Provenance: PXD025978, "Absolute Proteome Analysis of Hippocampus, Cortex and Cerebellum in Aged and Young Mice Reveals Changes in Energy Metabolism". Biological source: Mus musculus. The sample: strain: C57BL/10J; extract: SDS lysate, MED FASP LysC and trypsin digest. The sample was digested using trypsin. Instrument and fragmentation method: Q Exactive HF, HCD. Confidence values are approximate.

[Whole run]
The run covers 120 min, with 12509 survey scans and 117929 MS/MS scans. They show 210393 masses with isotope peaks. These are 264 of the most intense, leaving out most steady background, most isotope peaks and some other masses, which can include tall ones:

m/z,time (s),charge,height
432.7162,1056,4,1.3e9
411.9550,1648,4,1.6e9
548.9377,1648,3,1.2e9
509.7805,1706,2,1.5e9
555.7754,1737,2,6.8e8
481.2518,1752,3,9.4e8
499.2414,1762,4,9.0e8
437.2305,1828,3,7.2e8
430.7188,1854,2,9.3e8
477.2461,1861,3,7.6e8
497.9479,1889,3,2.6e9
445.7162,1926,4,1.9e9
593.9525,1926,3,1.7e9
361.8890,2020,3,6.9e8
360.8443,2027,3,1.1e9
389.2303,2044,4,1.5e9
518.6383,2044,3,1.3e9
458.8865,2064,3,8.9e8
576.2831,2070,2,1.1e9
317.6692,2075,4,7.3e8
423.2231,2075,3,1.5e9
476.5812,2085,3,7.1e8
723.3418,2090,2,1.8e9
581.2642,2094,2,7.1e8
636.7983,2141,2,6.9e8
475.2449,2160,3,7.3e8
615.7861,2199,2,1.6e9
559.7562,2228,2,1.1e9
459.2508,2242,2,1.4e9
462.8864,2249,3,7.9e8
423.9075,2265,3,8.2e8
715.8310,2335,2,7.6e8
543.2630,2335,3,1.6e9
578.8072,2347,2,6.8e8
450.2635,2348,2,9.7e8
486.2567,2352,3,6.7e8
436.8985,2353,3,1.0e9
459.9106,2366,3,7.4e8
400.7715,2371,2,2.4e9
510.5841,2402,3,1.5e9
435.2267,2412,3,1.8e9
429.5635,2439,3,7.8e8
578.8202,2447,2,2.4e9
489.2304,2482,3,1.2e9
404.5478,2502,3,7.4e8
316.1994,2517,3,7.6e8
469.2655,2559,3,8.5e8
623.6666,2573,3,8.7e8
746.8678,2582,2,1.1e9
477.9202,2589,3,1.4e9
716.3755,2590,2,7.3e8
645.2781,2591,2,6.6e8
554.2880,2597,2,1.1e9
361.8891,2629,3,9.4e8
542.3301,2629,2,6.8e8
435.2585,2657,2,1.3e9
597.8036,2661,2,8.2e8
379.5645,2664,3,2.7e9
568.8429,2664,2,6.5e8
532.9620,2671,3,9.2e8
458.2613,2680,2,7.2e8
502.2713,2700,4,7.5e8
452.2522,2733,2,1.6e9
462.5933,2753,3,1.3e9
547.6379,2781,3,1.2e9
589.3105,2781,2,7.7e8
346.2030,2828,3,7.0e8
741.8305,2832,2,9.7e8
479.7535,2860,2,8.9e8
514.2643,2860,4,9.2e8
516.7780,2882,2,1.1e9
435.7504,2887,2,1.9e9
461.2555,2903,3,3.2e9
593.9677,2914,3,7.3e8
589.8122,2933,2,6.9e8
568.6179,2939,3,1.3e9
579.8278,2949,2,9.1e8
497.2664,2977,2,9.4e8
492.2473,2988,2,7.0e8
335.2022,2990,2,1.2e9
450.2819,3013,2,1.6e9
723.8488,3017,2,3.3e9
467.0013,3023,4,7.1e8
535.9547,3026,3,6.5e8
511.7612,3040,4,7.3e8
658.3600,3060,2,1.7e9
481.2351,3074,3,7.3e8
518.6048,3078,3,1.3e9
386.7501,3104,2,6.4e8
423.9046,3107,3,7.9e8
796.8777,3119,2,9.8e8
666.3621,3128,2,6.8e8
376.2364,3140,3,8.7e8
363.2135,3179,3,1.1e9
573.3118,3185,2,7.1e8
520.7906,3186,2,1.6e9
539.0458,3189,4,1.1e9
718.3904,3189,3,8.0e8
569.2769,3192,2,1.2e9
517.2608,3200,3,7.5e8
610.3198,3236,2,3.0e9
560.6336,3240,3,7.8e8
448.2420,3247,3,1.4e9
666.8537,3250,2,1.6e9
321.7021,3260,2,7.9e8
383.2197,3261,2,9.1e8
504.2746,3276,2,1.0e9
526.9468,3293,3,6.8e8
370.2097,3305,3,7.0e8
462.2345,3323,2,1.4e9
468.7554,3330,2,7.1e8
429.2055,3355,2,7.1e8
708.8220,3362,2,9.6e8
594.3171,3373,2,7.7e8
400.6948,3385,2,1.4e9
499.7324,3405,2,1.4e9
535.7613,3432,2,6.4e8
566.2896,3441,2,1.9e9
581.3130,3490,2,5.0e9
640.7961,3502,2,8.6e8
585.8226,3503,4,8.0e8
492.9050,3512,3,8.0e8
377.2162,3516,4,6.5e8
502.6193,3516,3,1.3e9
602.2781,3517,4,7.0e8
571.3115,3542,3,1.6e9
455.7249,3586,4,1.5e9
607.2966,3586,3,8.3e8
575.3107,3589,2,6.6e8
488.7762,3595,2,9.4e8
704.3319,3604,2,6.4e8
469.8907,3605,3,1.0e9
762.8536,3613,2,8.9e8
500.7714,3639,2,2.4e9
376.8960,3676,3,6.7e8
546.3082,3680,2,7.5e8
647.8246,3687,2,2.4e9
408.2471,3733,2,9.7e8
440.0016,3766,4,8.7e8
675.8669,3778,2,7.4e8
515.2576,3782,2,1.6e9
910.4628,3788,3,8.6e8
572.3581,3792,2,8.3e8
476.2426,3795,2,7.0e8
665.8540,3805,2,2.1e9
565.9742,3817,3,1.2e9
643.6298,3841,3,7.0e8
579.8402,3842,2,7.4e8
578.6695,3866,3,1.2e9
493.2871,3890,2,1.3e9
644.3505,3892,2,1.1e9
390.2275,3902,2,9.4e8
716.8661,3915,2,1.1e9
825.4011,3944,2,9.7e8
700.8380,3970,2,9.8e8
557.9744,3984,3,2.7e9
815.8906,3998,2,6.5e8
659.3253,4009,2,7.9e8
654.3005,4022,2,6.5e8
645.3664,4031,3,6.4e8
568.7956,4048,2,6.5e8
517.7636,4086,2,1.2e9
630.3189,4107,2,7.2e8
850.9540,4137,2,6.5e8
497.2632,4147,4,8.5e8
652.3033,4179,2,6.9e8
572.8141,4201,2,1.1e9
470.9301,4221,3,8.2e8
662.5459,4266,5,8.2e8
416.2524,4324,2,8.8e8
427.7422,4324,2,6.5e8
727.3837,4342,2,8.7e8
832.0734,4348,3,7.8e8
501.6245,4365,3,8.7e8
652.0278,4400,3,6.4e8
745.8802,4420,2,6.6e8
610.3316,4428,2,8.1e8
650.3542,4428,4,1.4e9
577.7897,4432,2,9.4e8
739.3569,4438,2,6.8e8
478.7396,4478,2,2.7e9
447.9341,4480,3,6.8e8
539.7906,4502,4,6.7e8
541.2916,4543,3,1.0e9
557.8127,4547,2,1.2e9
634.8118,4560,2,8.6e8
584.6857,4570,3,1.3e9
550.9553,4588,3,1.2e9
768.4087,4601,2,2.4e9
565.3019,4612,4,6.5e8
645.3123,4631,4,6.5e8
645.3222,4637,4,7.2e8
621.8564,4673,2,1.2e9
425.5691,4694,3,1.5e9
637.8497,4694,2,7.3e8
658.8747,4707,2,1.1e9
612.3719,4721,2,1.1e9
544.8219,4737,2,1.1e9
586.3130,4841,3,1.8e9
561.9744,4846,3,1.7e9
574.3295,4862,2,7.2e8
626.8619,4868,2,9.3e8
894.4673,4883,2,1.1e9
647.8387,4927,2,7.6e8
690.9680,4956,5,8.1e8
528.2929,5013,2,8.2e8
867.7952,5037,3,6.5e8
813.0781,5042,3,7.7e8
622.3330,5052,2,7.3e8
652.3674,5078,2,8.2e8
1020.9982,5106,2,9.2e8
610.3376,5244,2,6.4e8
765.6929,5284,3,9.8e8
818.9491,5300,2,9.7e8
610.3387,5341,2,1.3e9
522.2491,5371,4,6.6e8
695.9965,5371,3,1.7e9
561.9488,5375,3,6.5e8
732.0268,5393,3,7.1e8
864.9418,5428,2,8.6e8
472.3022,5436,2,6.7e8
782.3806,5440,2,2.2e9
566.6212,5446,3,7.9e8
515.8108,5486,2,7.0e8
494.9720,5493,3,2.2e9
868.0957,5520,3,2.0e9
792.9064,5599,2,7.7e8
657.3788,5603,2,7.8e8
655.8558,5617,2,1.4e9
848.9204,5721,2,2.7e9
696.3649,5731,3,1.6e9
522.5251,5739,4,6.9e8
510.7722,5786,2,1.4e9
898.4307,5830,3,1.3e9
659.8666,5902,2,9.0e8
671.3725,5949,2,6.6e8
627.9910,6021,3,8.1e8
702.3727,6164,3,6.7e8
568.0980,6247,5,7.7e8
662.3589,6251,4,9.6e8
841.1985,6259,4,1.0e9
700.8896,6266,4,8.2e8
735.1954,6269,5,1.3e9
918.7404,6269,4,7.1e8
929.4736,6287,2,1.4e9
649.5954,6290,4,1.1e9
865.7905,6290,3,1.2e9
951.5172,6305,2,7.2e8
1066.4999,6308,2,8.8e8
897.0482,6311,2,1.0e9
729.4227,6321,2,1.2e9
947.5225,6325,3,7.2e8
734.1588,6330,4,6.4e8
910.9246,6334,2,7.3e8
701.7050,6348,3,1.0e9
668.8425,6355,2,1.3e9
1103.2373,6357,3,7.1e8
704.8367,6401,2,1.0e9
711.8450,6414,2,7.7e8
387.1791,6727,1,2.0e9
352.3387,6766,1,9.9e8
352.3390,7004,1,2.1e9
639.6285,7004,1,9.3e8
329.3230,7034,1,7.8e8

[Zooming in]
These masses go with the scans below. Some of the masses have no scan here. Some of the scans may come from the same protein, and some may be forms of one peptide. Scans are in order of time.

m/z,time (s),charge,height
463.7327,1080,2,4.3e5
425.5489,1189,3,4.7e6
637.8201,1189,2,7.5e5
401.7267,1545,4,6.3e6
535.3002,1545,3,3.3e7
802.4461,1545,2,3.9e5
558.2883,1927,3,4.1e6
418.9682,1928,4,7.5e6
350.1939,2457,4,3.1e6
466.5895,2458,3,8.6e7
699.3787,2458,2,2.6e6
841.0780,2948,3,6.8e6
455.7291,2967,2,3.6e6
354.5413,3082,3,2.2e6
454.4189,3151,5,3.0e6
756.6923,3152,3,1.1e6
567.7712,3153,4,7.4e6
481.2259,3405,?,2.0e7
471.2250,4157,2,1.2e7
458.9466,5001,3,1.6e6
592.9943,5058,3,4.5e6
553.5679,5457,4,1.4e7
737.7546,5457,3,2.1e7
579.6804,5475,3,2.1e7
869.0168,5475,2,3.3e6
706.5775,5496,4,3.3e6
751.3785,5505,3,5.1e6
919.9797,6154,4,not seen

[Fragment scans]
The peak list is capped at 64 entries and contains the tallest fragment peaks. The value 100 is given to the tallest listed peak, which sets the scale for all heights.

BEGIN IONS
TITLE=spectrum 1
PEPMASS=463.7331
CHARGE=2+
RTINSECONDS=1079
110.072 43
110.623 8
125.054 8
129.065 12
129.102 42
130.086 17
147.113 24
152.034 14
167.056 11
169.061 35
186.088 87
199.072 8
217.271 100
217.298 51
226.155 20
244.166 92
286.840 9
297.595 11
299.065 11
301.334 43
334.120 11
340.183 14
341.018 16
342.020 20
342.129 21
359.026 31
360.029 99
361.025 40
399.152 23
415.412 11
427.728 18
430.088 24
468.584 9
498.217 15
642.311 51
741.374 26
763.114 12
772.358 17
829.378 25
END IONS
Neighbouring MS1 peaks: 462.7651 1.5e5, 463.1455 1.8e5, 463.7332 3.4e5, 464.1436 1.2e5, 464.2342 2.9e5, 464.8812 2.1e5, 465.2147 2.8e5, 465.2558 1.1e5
Best match: GQVGPEDPK - 0.85
Interpreted peaks: 129.102: y1-H2O; 130.086: y1-NH3; 147.113: y1; 169.061: b2-NH3; 186.088: b2; 226.155: y2-H2O; 244.166: y2; 342.129: int(PED); 399.152: int(GPED); 642.311: y6; 741.374: y7

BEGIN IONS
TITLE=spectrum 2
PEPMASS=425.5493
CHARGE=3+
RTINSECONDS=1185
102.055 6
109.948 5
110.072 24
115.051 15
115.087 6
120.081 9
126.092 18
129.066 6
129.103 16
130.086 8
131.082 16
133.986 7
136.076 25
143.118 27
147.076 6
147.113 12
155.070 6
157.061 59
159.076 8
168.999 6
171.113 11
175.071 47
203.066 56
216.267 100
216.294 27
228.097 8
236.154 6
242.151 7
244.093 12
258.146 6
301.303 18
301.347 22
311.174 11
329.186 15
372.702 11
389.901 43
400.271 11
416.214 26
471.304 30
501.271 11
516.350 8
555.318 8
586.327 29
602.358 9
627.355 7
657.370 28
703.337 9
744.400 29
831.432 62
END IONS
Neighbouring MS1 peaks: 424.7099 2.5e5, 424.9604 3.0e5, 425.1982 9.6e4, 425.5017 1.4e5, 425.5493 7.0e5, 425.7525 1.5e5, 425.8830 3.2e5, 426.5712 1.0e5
Best match: SDAGISSADAPRK - 0.99
Interpreted peaks: 129.103: y1-H2O; 130.086: y1-NH3; 147.113: y1; 175.071: a2; 203.066: b2; 236.154: y4++; 242.151: int(AGI); 244.093: int(DAG); 258.146: int(GIS); 329.186: y6++; 372.702: y7++; 400.271: y3; 416.214: y8++; 471.304: y4; 501.271: y10++; 586.327: y5; 657.370: y6; 744.400: y7; 831.432: y8

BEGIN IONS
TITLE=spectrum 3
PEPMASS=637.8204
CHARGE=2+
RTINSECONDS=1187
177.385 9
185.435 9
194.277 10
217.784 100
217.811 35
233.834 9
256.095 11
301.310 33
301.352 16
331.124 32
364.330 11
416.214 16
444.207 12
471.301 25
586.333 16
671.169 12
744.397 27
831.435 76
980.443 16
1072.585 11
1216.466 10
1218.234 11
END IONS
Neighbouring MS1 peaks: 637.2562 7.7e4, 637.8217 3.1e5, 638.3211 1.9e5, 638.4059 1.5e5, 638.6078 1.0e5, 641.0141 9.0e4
Same neutral mass as scan 2, in a different charge state and at about the same time. Shared peaks include scan 2's y4, y5, y7, y8 and y8++.
Best match: SDAGISSADAPRK - 0.99
Interpreted peaks: 256.095: b3-H2O; 331.124: b4; 416.214: y8++; 444.207: b5; 471.301: y4; 586.333: y5; 744.397: y7; 831.435: y8; 1072.585: y11

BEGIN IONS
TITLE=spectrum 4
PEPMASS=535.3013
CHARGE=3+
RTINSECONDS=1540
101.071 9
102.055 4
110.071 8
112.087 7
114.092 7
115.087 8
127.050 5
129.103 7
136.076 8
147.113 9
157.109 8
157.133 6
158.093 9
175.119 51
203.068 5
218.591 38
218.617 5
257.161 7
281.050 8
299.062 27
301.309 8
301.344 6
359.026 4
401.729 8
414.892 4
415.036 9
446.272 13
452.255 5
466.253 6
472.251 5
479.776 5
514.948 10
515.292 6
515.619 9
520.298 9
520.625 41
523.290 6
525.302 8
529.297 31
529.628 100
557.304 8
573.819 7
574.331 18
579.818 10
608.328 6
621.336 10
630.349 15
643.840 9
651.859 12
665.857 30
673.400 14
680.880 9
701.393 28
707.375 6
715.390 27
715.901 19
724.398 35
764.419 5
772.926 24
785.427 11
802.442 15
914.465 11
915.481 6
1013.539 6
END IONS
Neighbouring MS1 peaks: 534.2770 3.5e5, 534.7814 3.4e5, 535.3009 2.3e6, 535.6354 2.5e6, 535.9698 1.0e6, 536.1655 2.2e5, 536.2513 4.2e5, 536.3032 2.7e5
Best match: RSTITSREVQTAVR - 0.99
Interpreted peaks: 101.071: imm Q; 102.055: imm E; 112.087: imm R-NH3; 157.109: y1-H2O; 158.093: y1-NH3; 175.119: y1; 257.161: y2-NH3; 401.729: b7++; 446.272: y4; 466.253: b8++; 472.251: int(SREV); 479.776: y8++; 523.290: y9++; 529.297: prec-H2O+++; 529.628: prec-NH3+++; 557.304: y5-NH3; 573.819: y10++; 574.331: y5; 579.818: b10++; 621.336: b11-H2O++; 665.857: b12++; 673.400: y6; 680.880: y12++; 715.390: b13++; 724.398: y13++; 785.427: b7-NH3; 802.442: prec++; 914.465: b8-NH3; 1013.539: b9-NH3

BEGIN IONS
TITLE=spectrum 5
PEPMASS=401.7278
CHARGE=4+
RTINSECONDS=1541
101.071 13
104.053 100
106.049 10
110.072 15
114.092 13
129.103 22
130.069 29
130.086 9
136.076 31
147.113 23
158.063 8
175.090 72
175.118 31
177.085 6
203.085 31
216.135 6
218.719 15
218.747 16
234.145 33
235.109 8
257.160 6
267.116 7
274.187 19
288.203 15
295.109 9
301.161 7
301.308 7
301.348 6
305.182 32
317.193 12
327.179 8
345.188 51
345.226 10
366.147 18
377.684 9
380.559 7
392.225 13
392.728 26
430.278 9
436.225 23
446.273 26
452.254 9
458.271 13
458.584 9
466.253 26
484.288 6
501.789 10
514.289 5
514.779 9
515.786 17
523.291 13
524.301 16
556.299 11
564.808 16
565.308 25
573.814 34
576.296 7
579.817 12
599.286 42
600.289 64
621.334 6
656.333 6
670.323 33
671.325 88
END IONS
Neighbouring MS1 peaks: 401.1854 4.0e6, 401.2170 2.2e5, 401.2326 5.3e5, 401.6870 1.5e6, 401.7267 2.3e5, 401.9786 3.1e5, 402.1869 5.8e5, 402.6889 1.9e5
Same neutral mass as scan 4, at another charge and at about the same time. Recurring here: that scan's b8++, b10++, y1, y4, y9++ and y10++.
Best match: RSTITSREVQTAVR - 0.99
Interpreted peaks: 101.071: imm Q; 175.118: y1; 257.160: y2-NH3; 274.187: y2; 317.193: a3; 327.179: b3-H2O; 345.188: b3; 345.226: y3; 392.728: b7-H2O++; 430.278: a4; 446.273: y4; 458.271: b4; 466.253: b8++; 514.289: y9-H2O++; 514.779: y9-NH3++; 515.786: b9++; 523.291: y9++; 564.808: y10-H2O++; 565.308: y10-NH3++; 573.814: y10++; 579.817: b10++; 621.334: b11-H2O++

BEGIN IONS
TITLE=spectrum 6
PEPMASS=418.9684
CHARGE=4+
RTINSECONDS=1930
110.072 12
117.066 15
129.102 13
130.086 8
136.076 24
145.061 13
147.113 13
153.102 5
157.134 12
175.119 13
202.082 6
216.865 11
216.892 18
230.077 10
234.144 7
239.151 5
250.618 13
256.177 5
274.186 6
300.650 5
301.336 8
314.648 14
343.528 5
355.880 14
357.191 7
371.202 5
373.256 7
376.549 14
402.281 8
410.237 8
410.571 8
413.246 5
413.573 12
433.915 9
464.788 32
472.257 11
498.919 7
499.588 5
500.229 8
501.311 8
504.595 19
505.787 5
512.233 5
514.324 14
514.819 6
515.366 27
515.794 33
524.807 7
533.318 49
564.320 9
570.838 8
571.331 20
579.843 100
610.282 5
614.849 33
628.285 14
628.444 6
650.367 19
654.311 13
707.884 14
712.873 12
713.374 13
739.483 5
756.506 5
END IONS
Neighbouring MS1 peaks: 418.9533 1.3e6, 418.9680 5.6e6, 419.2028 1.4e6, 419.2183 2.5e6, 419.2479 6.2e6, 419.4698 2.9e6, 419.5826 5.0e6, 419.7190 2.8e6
Best match: GSNDAYHSRAIQVVR - 0.99
Interpreted peaks: 110.072: imm H; 117.066: a2; 136.076: imm Y; 145.061: b2; 175.119: y1; 256.177: y2-H2O; 274.186: y2; 355.880: y9+++; 373.256: y3; 410.237: y10+++; 410.571: y10+++ isotope; 433.915: y11+++; 464.788: y8++; 472.257: y12+++; 501.311: y4; 524.807: y9-NH3++; 533.318: y9++; 614.849: y10++; 650.367: y11++; 707.884: y12++

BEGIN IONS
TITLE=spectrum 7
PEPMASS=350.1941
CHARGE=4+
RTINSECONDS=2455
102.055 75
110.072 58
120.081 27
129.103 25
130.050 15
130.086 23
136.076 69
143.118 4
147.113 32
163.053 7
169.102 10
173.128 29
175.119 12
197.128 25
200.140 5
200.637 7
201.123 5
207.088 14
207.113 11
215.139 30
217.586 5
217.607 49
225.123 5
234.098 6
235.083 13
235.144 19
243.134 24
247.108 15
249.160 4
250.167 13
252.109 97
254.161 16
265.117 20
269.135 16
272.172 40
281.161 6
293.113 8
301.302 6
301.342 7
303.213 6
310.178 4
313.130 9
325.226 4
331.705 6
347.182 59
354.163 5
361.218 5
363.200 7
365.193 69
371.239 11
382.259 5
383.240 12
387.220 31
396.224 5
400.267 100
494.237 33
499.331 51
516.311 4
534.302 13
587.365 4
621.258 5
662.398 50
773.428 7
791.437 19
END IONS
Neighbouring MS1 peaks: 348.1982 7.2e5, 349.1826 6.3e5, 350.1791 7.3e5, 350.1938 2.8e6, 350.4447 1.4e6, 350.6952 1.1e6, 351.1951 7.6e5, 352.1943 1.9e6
Best match: HNIEIEYVPRK - 0.99
Interpreted peaks: 102.055: imm E; 110.072: imm H; 129.103: y1-H2O; 130.086: y1-NH3; 136.076: imm Y; 147.113: y1; 197.128: int(VP); 200.637: y3++; 215.139: int(IE-CO); 225.123: int(IE-H2O); 234.098: b2-H2O; 235.083: b2-NH3; 243.134: int(IE); 252.109: b2; 254.161: int(PR); 265.117: int(EY-CO); 293.113: int(EY); 303.213: y2; 331.705: y5++; 347.182: b3-H2O; 365.193: b3; 382.259: y3-H2O; 383.240: y3-NH3; 387.220: y6-H2O++; 396.224: y6++; 400.267: y3; 494.237: b4; 499.331: y4; 662.398: y5; 773.428: y6-H2O; 791.437: y6

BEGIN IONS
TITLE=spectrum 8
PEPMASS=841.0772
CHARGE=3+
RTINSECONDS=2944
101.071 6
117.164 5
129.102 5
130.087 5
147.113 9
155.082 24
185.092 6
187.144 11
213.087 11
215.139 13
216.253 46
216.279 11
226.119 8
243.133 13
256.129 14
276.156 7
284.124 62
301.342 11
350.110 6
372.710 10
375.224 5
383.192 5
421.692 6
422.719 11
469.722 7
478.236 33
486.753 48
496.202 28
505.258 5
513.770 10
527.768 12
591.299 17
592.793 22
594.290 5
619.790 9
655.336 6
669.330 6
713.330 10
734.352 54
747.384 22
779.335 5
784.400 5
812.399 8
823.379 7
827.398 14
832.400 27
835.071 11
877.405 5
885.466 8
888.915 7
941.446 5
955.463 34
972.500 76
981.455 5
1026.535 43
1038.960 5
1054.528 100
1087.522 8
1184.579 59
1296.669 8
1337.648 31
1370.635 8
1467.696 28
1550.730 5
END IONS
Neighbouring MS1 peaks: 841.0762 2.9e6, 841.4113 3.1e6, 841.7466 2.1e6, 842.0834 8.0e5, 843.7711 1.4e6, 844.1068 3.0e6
Best match: LEGNRQEQVPGEPDPQGVSEVEK - 0.99
Interpreted peaks: 101.071: imm Q; 129.102: y1-H2O; 130.087: y1-NH3; 147.113: y1; 155.082: int(PG); 185.092: int(PD-CO); 213.087: int(PD); 215.139: a2; 226.119: int(PQ); 243.133: b2; 276.156: y2; 284.124: int(PGE); 375.224: y3; 383.192: int(VPGE); 469.722: b8-NH3++; 478.236: b8++; 486.753: y9++; 496.202: int(PGEPD); 527.768: b9++; 591.299: y5; 592.793: y11++; 594.290: int(PDPQGV); 669.330: b12++; 734.352: y14++; 747.384: y7; 827.398: b7; 835.071: prec-H2O+++; 955.463: b8; 972.500: y9; 1026.535: a9; 1054.528: b9; 1087.522: y10; 1184.579: y11; 1337.648: b12; 1370.635: y13; 1467.696: y14

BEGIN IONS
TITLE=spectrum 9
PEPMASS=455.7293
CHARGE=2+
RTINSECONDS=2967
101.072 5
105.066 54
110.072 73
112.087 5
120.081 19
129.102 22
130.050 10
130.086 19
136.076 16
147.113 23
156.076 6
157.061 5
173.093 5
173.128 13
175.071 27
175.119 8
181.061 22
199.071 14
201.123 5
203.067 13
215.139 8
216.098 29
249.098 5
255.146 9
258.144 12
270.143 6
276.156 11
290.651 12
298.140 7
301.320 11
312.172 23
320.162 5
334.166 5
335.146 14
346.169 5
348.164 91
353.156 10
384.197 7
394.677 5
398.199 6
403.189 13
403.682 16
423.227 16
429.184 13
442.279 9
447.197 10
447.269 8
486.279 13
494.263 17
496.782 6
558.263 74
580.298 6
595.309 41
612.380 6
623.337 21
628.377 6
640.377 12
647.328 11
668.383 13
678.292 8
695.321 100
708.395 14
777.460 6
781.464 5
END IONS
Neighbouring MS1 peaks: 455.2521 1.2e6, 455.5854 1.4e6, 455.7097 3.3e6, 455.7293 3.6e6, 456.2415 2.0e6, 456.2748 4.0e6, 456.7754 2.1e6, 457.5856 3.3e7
Best match: DSLTAFEK - 0.99
Interpreted peaks: 120.081: imm F; 129.102: y1-H2O; 130.086: y1-NH3; 147.113: y1; 175.071: a2; 203.067: b2; 258.144: y2-H2O; 276.156: y2; 298.140: b3-H2O; 423.227: y3; 494.263: y4; 595.309: y5; 708.395: y6

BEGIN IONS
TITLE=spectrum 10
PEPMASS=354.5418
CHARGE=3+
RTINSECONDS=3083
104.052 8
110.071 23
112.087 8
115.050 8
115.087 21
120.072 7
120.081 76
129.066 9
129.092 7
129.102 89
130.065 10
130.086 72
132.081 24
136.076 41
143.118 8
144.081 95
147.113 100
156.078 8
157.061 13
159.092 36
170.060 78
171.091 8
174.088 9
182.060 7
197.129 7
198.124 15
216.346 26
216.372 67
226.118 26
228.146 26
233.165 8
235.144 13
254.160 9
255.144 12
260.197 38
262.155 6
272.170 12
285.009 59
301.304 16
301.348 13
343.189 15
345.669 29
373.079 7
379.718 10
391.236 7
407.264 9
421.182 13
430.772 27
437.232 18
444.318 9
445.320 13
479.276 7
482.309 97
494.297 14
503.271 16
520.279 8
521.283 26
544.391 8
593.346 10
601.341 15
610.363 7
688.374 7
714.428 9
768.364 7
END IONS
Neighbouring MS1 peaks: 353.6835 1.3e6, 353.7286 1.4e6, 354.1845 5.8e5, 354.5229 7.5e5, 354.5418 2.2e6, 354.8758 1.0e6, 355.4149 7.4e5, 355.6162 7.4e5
Best match: NSPRLSFLK - 0.99
Interpreted peaks: 112.087: imm R-NH3; 120.081: imm F; 129.102: y1-H2O; 130.086: y1-NH3; 147.113: y1; 174.088: a2; 260.197: y2; 407.264: y3; 430.772: y7++; 494.297: y4; 601.341: int(PRLSF); 714.428: int(PRLSFL)

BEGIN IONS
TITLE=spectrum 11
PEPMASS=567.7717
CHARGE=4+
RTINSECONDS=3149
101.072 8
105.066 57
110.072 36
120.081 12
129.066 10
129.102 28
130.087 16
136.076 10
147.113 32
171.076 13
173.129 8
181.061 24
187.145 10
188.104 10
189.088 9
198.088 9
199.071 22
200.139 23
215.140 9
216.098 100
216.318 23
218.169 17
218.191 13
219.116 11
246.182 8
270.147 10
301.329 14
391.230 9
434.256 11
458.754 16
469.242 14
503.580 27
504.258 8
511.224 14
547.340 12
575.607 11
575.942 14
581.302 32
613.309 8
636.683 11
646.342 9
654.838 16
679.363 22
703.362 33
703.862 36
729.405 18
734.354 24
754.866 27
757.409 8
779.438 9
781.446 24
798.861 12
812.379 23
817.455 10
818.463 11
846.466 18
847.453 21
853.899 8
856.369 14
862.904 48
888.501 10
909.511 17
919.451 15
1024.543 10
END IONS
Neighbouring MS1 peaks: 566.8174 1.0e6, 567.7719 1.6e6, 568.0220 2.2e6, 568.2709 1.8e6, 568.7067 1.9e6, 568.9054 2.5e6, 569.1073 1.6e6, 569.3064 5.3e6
Best match: SQTNLTDCPFHDQPHLMRK - 0.99
Interpreted peaks: 101.072: imm Q; 110.072: imm H; 120.081: imm F; 129.102: y1-H2O; 130.087: y1-NH3; 147.113: y1; 187.145: int(LT-CO); 188.104: a2; 198.088: b2-H2O; 199.071: b2-NH3; 215.140: int(LT); 216.098: b2; 391.230: y6++; 434.256: y3; 469.242: y11+++; 503.580: y12+++; 504.258: y8-NH3++; 547.340: y4; 575.607: y14+++; 575.942: y14+++ isotope; 581.302: y9++; 613.309: y15+++; 654.838: y10++; 703.362: y11++; 703.862: y11++ isotope; 754.866: y12++; 781.446: y6; 812.379: y13++; 853.899: y14-H2O++; 862.904: y14++; 909.511: y7; 919.451: y15++; 1024.543: y8

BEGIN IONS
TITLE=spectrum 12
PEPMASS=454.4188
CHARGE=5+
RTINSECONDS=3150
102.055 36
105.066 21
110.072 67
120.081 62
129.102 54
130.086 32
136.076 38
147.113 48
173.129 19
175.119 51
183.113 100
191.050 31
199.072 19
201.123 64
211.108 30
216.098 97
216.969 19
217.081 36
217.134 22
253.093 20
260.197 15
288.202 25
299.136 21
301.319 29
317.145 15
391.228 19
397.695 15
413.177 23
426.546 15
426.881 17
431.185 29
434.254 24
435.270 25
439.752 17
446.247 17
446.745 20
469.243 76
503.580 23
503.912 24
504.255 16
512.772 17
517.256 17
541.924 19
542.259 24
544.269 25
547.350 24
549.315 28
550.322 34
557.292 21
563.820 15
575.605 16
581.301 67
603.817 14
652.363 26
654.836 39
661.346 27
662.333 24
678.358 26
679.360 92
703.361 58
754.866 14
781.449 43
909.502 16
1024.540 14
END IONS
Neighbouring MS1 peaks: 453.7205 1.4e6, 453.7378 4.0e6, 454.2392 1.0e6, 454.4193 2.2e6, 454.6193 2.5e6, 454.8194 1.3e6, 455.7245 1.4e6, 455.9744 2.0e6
The same neutral mass as scan 11, in a different charge state and at about the same time. Recurring here: scan 11's y8, y9++, y10++, y11++, y11+++, y12++, y12+++ and y14+++.
Best match: SQTNLTDCPFHDQPHLMRK - 0.99
Interpreted peaks: 110.072: imm H; 120.081: imm F; 129.102: y1-H2O; 130.086: y1-NH3; 147.113: y1; 199.072: b2-NH3; 216.098: b2; 217.081: int(TD); 253.093: int(HD); 299.136: b3-H2O; 317.145: b3; 391.228: y6++; 413.177: b4-H2O; 431.185: b4; 434.254: y3; 446.745: y7-NH3++; 469.243: y11+++; 503.580: y12+++; 503.912: y12+++ isotope; 504.255: y8-NH3++; 512.772: y8++; 541.924: y13+++; 542.259: y13+++ isotope; 544.269: b5; 575.605: y14+++; 581.301: y9++; 654.836: y10++; 703.361: y11++; 754.866: y12++; 781.449: y6; 909.502: y7; 1024.540: y8

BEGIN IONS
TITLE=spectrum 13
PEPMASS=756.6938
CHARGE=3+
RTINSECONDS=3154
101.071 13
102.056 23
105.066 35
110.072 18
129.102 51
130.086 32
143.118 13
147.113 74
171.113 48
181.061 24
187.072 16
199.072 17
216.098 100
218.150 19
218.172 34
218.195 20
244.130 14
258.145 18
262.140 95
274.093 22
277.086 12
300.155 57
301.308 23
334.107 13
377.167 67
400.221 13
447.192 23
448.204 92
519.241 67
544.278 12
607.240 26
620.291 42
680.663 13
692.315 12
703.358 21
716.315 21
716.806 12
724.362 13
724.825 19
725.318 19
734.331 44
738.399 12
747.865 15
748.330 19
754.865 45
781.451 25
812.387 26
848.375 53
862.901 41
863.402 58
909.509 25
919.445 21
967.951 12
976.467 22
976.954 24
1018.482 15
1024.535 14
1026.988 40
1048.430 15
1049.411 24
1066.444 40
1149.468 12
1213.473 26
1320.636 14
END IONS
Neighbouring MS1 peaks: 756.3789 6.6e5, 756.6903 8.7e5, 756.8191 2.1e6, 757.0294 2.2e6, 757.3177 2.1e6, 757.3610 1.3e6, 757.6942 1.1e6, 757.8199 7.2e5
The same neutral mass as scan 11, in a different charge state and at about the same time. Shared peaks include scan 11's y6, y7, y8, y11++, y12++, y13++, y14++ and y15++.
Best match: SQTNLTDCPFHDQPHLMRK - 0.99
Interpreted peaks: 101.071: imm Q; 110.072: imm H; 129.102: y1-H2O; 130.086: y1-NH3; 147.113: y1; 199.072: b2-NH3; 216.098: b2; 544.278: b5; 703.358: y11++; 754.865: y12++; 781.451: y6; 812.387: y13++; 862.901: y14++; 863.402: y14++ isotope; 909.509: y7; 919.445: y15++; 967.951: y16-NH3++; 976.467: y16++; 1018.482: y17-NH3++; 1024.535: y8; 1026.988: y17++

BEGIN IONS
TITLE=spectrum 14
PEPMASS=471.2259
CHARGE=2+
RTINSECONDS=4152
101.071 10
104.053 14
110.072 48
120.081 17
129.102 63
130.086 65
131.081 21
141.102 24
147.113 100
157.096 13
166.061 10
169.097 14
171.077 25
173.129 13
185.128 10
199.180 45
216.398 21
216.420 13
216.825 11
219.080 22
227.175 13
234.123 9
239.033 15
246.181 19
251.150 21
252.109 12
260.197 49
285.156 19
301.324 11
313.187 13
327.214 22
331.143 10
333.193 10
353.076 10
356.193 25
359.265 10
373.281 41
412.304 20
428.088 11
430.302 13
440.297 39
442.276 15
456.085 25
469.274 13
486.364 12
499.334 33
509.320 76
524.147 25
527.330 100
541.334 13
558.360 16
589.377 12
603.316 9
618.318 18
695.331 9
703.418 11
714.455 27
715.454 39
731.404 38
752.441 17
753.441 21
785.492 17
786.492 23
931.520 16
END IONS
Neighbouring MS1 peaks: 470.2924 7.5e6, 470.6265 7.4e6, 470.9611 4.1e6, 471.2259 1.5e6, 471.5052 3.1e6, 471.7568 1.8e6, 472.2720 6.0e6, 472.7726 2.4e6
Best match: unknown

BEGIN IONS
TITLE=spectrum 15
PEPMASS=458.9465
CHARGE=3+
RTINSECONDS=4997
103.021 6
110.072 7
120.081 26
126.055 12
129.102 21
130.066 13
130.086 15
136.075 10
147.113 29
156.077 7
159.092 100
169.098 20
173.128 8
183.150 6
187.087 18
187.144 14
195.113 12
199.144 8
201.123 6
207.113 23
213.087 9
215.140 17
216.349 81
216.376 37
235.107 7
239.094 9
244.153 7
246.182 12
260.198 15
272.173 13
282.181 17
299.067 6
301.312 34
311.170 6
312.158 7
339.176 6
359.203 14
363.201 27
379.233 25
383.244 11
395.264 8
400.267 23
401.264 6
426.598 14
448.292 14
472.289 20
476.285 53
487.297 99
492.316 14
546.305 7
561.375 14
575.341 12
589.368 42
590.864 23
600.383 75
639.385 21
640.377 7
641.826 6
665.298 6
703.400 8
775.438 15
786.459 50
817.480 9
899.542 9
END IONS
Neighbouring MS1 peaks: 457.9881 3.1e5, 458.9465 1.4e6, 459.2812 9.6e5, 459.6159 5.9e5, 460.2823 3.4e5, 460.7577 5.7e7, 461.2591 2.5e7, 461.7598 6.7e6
Best match: PPPAILWLSPRK - 0.99
Interpreted peaks: 129.102: y1-H2O; 130.086: y1-NH3; 147.113: y1; 159.092: imm W; 169.098: int(PA); 173.128: int(LS-CO); 195.113: b2; 201.123: int(LS); 244.153: y4++; 282.181: int(PAI); 363.201: b4; 379.233: int(PPAI); 383.244: y3-NH3; 395.264: int(PAIL); 400.267: y3; 426.598: y11+++; 448.292: a5; 476.285: b5; 487.297: y4; 492.316: int(PPAIL); 561.375: a6; 589.368: b6; 590.864: y10++; 600.383: y5; 639.385: y11++; 775.438: b7; 786.459: y6; 899.542: y7

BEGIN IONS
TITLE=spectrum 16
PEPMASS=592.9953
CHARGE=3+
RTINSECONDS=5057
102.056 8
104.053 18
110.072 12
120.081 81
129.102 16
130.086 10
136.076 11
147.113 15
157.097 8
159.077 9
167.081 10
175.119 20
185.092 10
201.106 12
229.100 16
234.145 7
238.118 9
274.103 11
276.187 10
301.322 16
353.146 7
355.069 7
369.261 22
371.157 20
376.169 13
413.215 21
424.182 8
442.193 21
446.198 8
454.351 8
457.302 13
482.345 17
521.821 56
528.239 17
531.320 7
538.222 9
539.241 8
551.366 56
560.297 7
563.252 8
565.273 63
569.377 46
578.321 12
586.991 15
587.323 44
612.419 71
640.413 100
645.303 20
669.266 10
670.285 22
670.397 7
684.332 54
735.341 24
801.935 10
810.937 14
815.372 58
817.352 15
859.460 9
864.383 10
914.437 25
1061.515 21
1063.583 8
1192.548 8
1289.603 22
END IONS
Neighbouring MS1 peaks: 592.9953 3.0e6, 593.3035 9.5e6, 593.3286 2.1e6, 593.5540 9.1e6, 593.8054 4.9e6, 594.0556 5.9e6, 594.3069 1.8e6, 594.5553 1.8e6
Best match: RTSFQDELIRAITAR - 0.90
Interpreted peaks: 102.056: imm E; 120.081: imm F; 175.119: y1; 238.118: b4-NH3++; 424.182: b7-NH3++; 457.302: y8++; 521.821: y9++; 531.320: y5; 586.991: prec-H2O+++; 587.323: prec-NH3+++; 670.397: y6-NH3; 735.341: b6; 801.935: b14++; 810.937: y14++; 864.383: b7

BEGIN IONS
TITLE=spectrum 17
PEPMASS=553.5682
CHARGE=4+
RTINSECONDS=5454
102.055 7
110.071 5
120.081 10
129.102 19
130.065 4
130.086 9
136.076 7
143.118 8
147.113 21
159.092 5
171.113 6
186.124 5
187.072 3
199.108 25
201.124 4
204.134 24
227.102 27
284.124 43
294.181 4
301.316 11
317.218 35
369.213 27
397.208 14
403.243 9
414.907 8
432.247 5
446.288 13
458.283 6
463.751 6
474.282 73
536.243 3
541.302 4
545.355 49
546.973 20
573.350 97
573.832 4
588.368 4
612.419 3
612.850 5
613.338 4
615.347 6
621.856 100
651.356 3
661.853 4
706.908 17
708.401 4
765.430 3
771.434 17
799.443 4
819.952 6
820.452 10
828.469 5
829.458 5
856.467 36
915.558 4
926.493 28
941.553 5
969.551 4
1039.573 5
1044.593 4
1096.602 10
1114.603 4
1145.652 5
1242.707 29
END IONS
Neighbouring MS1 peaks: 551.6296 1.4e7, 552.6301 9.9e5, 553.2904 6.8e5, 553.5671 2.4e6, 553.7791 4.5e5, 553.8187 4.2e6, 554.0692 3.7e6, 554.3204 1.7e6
Best match: RFVAVPEGIPTETRLLDLGK - 0.99
Interpreted peaks: 102.055: imm E; 120.081: imm F; 129.102: y1-H2O; 130.086: y1-NH3; 143.118: int(VA-CO); 147.113: y1; 171.113: int(VA); 186.124: y2-H2O; 187.072: int(EG); 199.108: int(PT); 204.134: y2; 227.102: int(PE); 284.124: int(PEG); 317.218: y3; 369.213: int(GIPT); 397.208: int(AVPE); 403.243: b3; 414.907: y11+++; 432.247: y4; 446.288: a4; 458.283: y8++; 474.282: b4; 545.355: a5; 546.973: y15+++; 573.350: b5; 612.850: y11-H2O++; 613.338: y11-NH3++; 621.856: y11++; 706.908: y13++; 771.434: y14++; 799.443: b7; 819.952: y15++; 820.452: y15++ isotope; 828.469: a8; 856.467: b8; 915.558: y8; 941.553: a9; 969.551: b9; 1145.652: y10; 1242.707: y11

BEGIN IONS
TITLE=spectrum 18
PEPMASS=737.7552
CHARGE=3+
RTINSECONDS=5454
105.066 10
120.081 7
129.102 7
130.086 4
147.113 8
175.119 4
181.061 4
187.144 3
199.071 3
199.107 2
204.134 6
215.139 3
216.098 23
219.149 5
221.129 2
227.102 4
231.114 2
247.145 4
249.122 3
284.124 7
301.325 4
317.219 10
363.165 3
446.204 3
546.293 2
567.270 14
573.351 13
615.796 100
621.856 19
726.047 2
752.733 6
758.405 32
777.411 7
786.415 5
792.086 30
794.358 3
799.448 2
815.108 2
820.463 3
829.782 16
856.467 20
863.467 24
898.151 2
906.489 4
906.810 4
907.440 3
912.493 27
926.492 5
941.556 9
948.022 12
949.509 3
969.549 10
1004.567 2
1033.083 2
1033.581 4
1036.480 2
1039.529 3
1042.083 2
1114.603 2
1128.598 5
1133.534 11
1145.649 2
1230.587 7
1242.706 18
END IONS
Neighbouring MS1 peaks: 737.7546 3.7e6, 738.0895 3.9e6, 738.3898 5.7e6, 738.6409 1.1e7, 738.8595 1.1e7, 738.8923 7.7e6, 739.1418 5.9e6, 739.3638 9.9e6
Same neutral mass as scan 17, at another charge and at about the same time. Recurring here: scan 17's b8, b9, y1, y2, y3, y10, y11 and y11++.
Best match: RFVAVPEGIPTETRLLDLGK - 0.90
Interpreted peaks: 120.081: imm F; 129.102: y1-H2O; 130.086: y1-NH3; 147.113: y1; 204.134: y2; 284.124: int(PEG); 317.219: y3; 573.351: b5; 621.856: y11++; 799.448: b7; 856.467: b8; 941.556: a9; 948.022: b17++; 969.549: b9; 1004.567: b18++; 1033.083: b19++; 1033.581: b19++ isotope; 1145.649: y10; 1242.706: y11

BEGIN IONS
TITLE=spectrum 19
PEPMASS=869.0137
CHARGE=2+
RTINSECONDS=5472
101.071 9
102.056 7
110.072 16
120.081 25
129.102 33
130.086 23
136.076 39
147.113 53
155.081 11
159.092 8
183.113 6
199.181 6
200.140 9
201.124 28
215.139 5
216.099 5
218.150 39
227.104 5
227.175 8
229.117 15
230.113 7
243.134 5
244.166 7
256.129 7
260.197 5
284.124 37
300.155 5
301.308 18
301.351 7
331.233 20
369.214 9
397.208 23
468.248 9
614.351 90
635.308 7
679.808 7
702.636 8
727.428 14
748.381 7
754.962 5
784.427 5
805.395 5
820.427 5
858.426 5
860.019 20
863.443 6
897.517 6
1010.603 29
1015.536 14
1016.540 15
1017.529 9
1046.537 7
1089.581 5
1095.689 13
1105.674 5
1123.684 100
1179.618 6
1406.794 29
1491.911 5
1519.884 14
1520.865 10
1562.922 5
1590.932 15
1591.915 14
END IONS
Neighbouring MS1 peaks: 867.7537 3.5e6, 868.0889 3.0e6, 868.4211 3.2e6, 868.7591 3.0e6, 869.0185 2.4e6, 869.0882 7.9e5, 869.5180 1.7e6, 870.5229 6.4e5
Best match: EVQTAVRLLLPGELAK - 0.99
Interpreted peaks: 101.071: imm Q; 102.056: a1; 129.102: y1-H2O; 130.086: y1-NH3; 147.113: y1; 155.081: int(PG); 199.181: int(LL-CO); 200.140: y2-H2O; 201.124: a2; 215.139: int(EL-CO); 218.150: y2; 227.175: int(LL); 229.117: b2; 230.113: int(QT); 243.134: int(EL); 284.124: int(PGE); 300.155: int(GEL); 331.233: y3; 397.208: int(LPGE); 468.248: int(PGELA); 614.351: y6; 727.428: y7; 754.962: y14++; 784.427: b7; 860.019: prec-H2O++; 897.517: b8; 1010.603: b9; 1095.689: a10; 1105.674: b10-H2O; 1123.684: b10; 1406.794: b13; 1519.884: b14; 1562.922: a15; 1590.932: b15

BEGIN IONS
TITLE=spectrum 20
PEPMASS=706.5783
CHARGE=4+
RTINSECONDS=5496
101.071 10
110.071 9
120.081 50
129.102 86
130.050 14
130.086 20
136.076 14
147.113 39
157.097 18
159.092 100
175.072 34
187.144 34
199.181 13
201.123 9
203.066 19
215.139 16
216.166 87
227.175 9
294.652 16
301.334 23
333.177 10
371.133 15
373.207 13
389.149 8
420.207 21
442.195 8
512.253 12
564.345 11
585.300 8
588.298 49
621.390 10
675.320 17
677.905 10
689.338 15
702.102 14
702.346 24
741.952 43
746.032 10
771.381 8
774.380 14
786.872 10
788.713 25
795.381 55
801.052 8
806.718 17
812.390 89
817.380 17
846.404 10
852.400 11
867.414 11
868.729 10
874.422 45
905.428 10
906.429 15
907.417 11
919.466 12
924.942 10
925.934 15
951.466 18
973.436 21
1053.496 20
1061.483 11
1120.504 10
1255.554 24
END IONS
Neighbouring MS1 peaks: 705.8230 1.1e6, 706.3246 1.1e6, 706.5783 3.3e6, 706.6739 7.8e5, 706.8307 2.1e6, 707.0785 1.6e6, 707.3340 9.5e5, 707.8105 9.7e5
Best match: DSWAERLDFNPDRYLQDNPASGEK - 0.99
Interpreted peaks: 101.071: imm Q; 120.081: imm F; 129.102: y1-H2O; 130.086: y1-NH3; 136.076: imm Y; 147.113: y1; 159.092: imm W; 175.072: a2; 203.066: b2; 294.652: y6++; 333.177: y3; 371.133: b3-H2O; 389.149: b3; 420.207: y4; 442.195: int(PASGE); 588.298: y6; 689.338: y12++; 702.346: y7; 786.872: y14-NH3++; 788.713: y20+++; 795.381: y14++; 812.390: y21+++; 852.400: y15++; 874.422: y22+++; 925.934: y16++; 973.436: b8; 1061.483: b17++; 1120.504: b9

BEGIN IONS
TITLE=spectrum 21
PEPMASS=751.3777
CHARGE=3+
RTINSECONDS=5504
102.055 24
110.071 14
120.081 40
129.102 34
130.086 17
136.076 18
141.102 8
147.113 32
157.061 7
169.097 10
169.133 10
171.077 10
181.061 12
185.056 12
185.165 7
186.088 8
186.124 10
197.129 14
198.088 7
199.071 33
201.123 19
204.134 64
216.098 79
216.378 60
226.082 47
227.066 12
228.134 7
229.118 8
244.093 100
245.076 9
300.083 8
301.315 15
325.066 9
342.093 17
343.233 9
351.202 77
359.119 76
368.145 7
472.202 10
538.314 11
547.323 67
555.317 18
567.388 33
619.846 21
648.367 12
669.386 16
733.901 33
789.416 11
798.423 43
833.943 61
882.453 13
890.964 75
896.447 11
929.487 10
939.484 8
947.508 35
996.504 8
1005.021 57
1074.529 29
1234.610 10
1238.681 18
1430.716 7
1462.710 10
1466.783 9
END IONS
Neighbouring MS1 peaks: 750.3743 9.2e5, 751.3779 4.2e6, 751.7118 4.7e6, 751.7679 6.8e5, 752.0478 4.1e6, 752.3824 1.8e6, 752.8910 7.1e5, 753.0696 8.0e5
Best match: NEDLNAEEVYGRLTTPVFGK - 0.99
Interpreted peaks: 102.055: imm E; 120.081: imm F; 129.102: y1-H2O; 130.086: y1-NH3; 136.076: imm Y; 147.113: y1; 169.133: int(PV-CO); 186.088: int(NA); 186.124: y2-H2O; 197.129: int(PV); 201.123: int(DL-CO); 204.134: y2; 216.098: a2; 226.082: b2-H2O; 227.066: b2-NH3; 228.134: int(LN); 229.118: int(DL); 244.093: b2; 245.076: int(ED); 342.093: b3-NH3; 351.202: y3; 359.119: b3; 472.202: b4; 538.314: y10++; 547.323: y5; 619.846: y11++; 648.367: y6; 669.386: y12++; 733.901: y13++; 789.416: y14-H2O++; 798.423: y14++; 833.943: y15++; 882.453: y16-NH3++; 890.964: y16++; 947.508: y17++; 996.504: y18-NH3++; 1005.021: y18++; 1238.681: y11; 1466.783: y13

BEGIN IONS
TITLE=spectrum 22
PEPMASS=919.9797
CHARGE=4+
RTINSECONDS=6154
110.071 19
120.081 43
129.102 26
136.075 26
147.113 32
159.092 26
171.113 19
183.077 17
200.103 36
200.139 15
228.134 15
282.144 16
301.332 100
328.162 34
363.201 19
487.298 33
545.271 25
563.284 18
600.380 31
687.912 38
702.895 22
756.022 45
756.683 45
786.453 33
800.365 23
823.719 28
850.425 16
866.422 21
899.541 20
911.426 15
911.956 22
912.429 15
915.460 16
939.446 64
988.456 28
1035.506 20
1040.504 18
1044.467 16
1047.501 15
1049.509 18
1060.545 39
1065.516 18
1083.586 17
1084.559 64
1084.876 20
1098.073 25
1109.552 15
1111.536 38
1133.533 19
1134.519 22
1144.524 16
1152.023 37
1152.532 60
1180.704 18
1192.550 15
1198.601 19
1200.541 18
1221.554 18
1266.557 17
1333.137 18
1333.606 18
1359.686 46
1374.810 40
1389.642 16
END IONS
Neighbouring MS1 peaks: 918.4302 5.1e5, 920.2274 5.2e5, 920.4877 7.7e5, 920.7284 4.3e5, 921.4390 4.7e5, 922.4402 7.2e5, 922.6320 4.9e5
Compared with scan 15, the neutral mass is about 2302.07 Da heavier. Shared peaks include that scan's y1, y4, y5, y6 and y7.
Best match: AQQVFVDEGHTVQFVCRADGDPPPAILWLSPRK - 0.90
Interpreted peaks: 110.071: imm H; 120.081: imm F; 129.102: y1-H2O; 147.113: y1; 159.092: imm W; 183.077: b2-NH3; 200.103: b2; 328.162: b3; 363.201: int(PPPA); 487.298: y4; 600.380: y5; 687.912: y12++; 786.453: y6; 899.541: y7; 915.460: prec-H2O++++; 1111.536: b10; 1152.023: b21++; 1152.532: b21++ isotope; 1180.704: y10; 1200.541: b22++; 1333.137: b25++; 1374.810: y12; 1389.642: b26++

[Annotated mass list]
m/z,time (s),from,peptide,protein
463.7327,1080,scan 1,GQVGPEDPK,Ogfr
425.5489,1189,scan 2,SDAGISSADAPRK,Lingo1
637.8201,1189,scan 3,SDAGISSADAPRK,Lingo1
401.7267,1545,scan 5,RSTITSREVQTAVR,H2bu2 (or a close relative)
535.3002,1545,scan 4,RSTITSREVQTAVR,H2bu2 (or a close relative)
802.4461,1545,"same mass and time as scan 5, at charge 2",RSTITSREVQTAVR,H2bu2 (or a close relative)
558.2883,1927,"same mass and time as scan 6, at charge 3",GSNDAYHSRAIQVVR,Cst3
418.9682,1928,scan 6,GSNDAYHSRAIQVVR,Cst3
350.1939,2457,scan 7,HNIEIEYVPRK,Lingo1
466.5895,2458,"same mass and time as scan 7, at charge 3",HNIEIEYVPRK,Lingo1
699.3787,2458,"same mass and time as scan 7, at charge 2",HNIEIEYVPRK,Lingo1
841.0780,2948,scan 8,LEGNRQEQVPGEPDPQGVSEVEK,Ogfr
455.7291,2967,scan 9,DSLTAFEK,Map9
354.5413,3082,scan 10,NSPRLSFLK,Map9
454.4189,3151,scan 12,SQTNLTDCPFHDQPHLMRK,Cst3
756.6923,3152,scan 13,SQTNLTDCPFHDQPHLMRK,Cst3
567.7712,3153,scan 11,SQTNLTDCPFHDQPHLMRK,Cst3
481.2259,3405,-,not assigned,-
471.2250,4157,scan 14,not assigned,-
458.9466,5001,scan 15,PPPAILWLSPRK,Lingo1
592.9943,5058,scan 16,RTSFQDELIRAITAR,Map9
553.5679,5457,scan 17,RFVAVPEGIPTETRLLDLGK,Lingo1
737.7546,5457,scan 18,RFVAVPEGIPTETRLLDLGK,Lingo1
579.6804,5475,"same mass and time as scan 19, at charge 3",EVQTAVRLLLPGELAK,H2bu2 (or a close relative)
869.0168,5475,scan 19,EVQTAVRLLLPGELAK,H2bu2 (or a close relative)
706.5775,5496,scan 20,DSWAERLDFNPDRYLQDNPASGEK,Cyp51a1
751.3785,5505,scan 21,NEDLNAEEVYGRLTTPVFGK,Cyp51a1
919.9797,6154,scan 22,AQQVFVDEGHTVQFVCRADGDPPPAILWLSPRK,Lingo1

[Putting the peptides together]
- Scans 1 and 8: 2 peptides of Opioid growth factor receptor (Ogfr, Q99PG2). These scans cover residues 370-392 and 518-526 of its 633 residues.
- Scans 2, 3, 7, 15, 17, 18 and 22: 5 peptides of Leucine-rich repeat and immunoglobulin-like domain-containing nogo receptor-interacting protein 1 (Lingo1, Q9D1T0). These scans cover residues 55-74, 425-457 and 585-608 of its 614 residues.
- Scans 4, 5 and 19: 2 peptides of H2B.U histone 2 (H2bu2, Q9D2U9). These scans cover residues 87-109 of its 126 residues. Each could also come from a close relative.
- Scans 6, 11, 12 and 13: 2 peptides of Cystatin-C (Cst3, P21460). These scans cover residues 57-71 and 96-114 of its 140 residues.
- Scans 9, 10 and 16: 3 peptides of Microtubule-associated protein 9 (Map9, Q3TRR0). These scans cover residues 21-35, 85-93 and 554-561 of its 646 residues.
- Scans 20 and 21: 2 peptides of Lanosterol 14-alpha demethylase (Cyp51a1, Q8K0C4). These scans cover residues 122-141 and 413-436 of its 503 residues.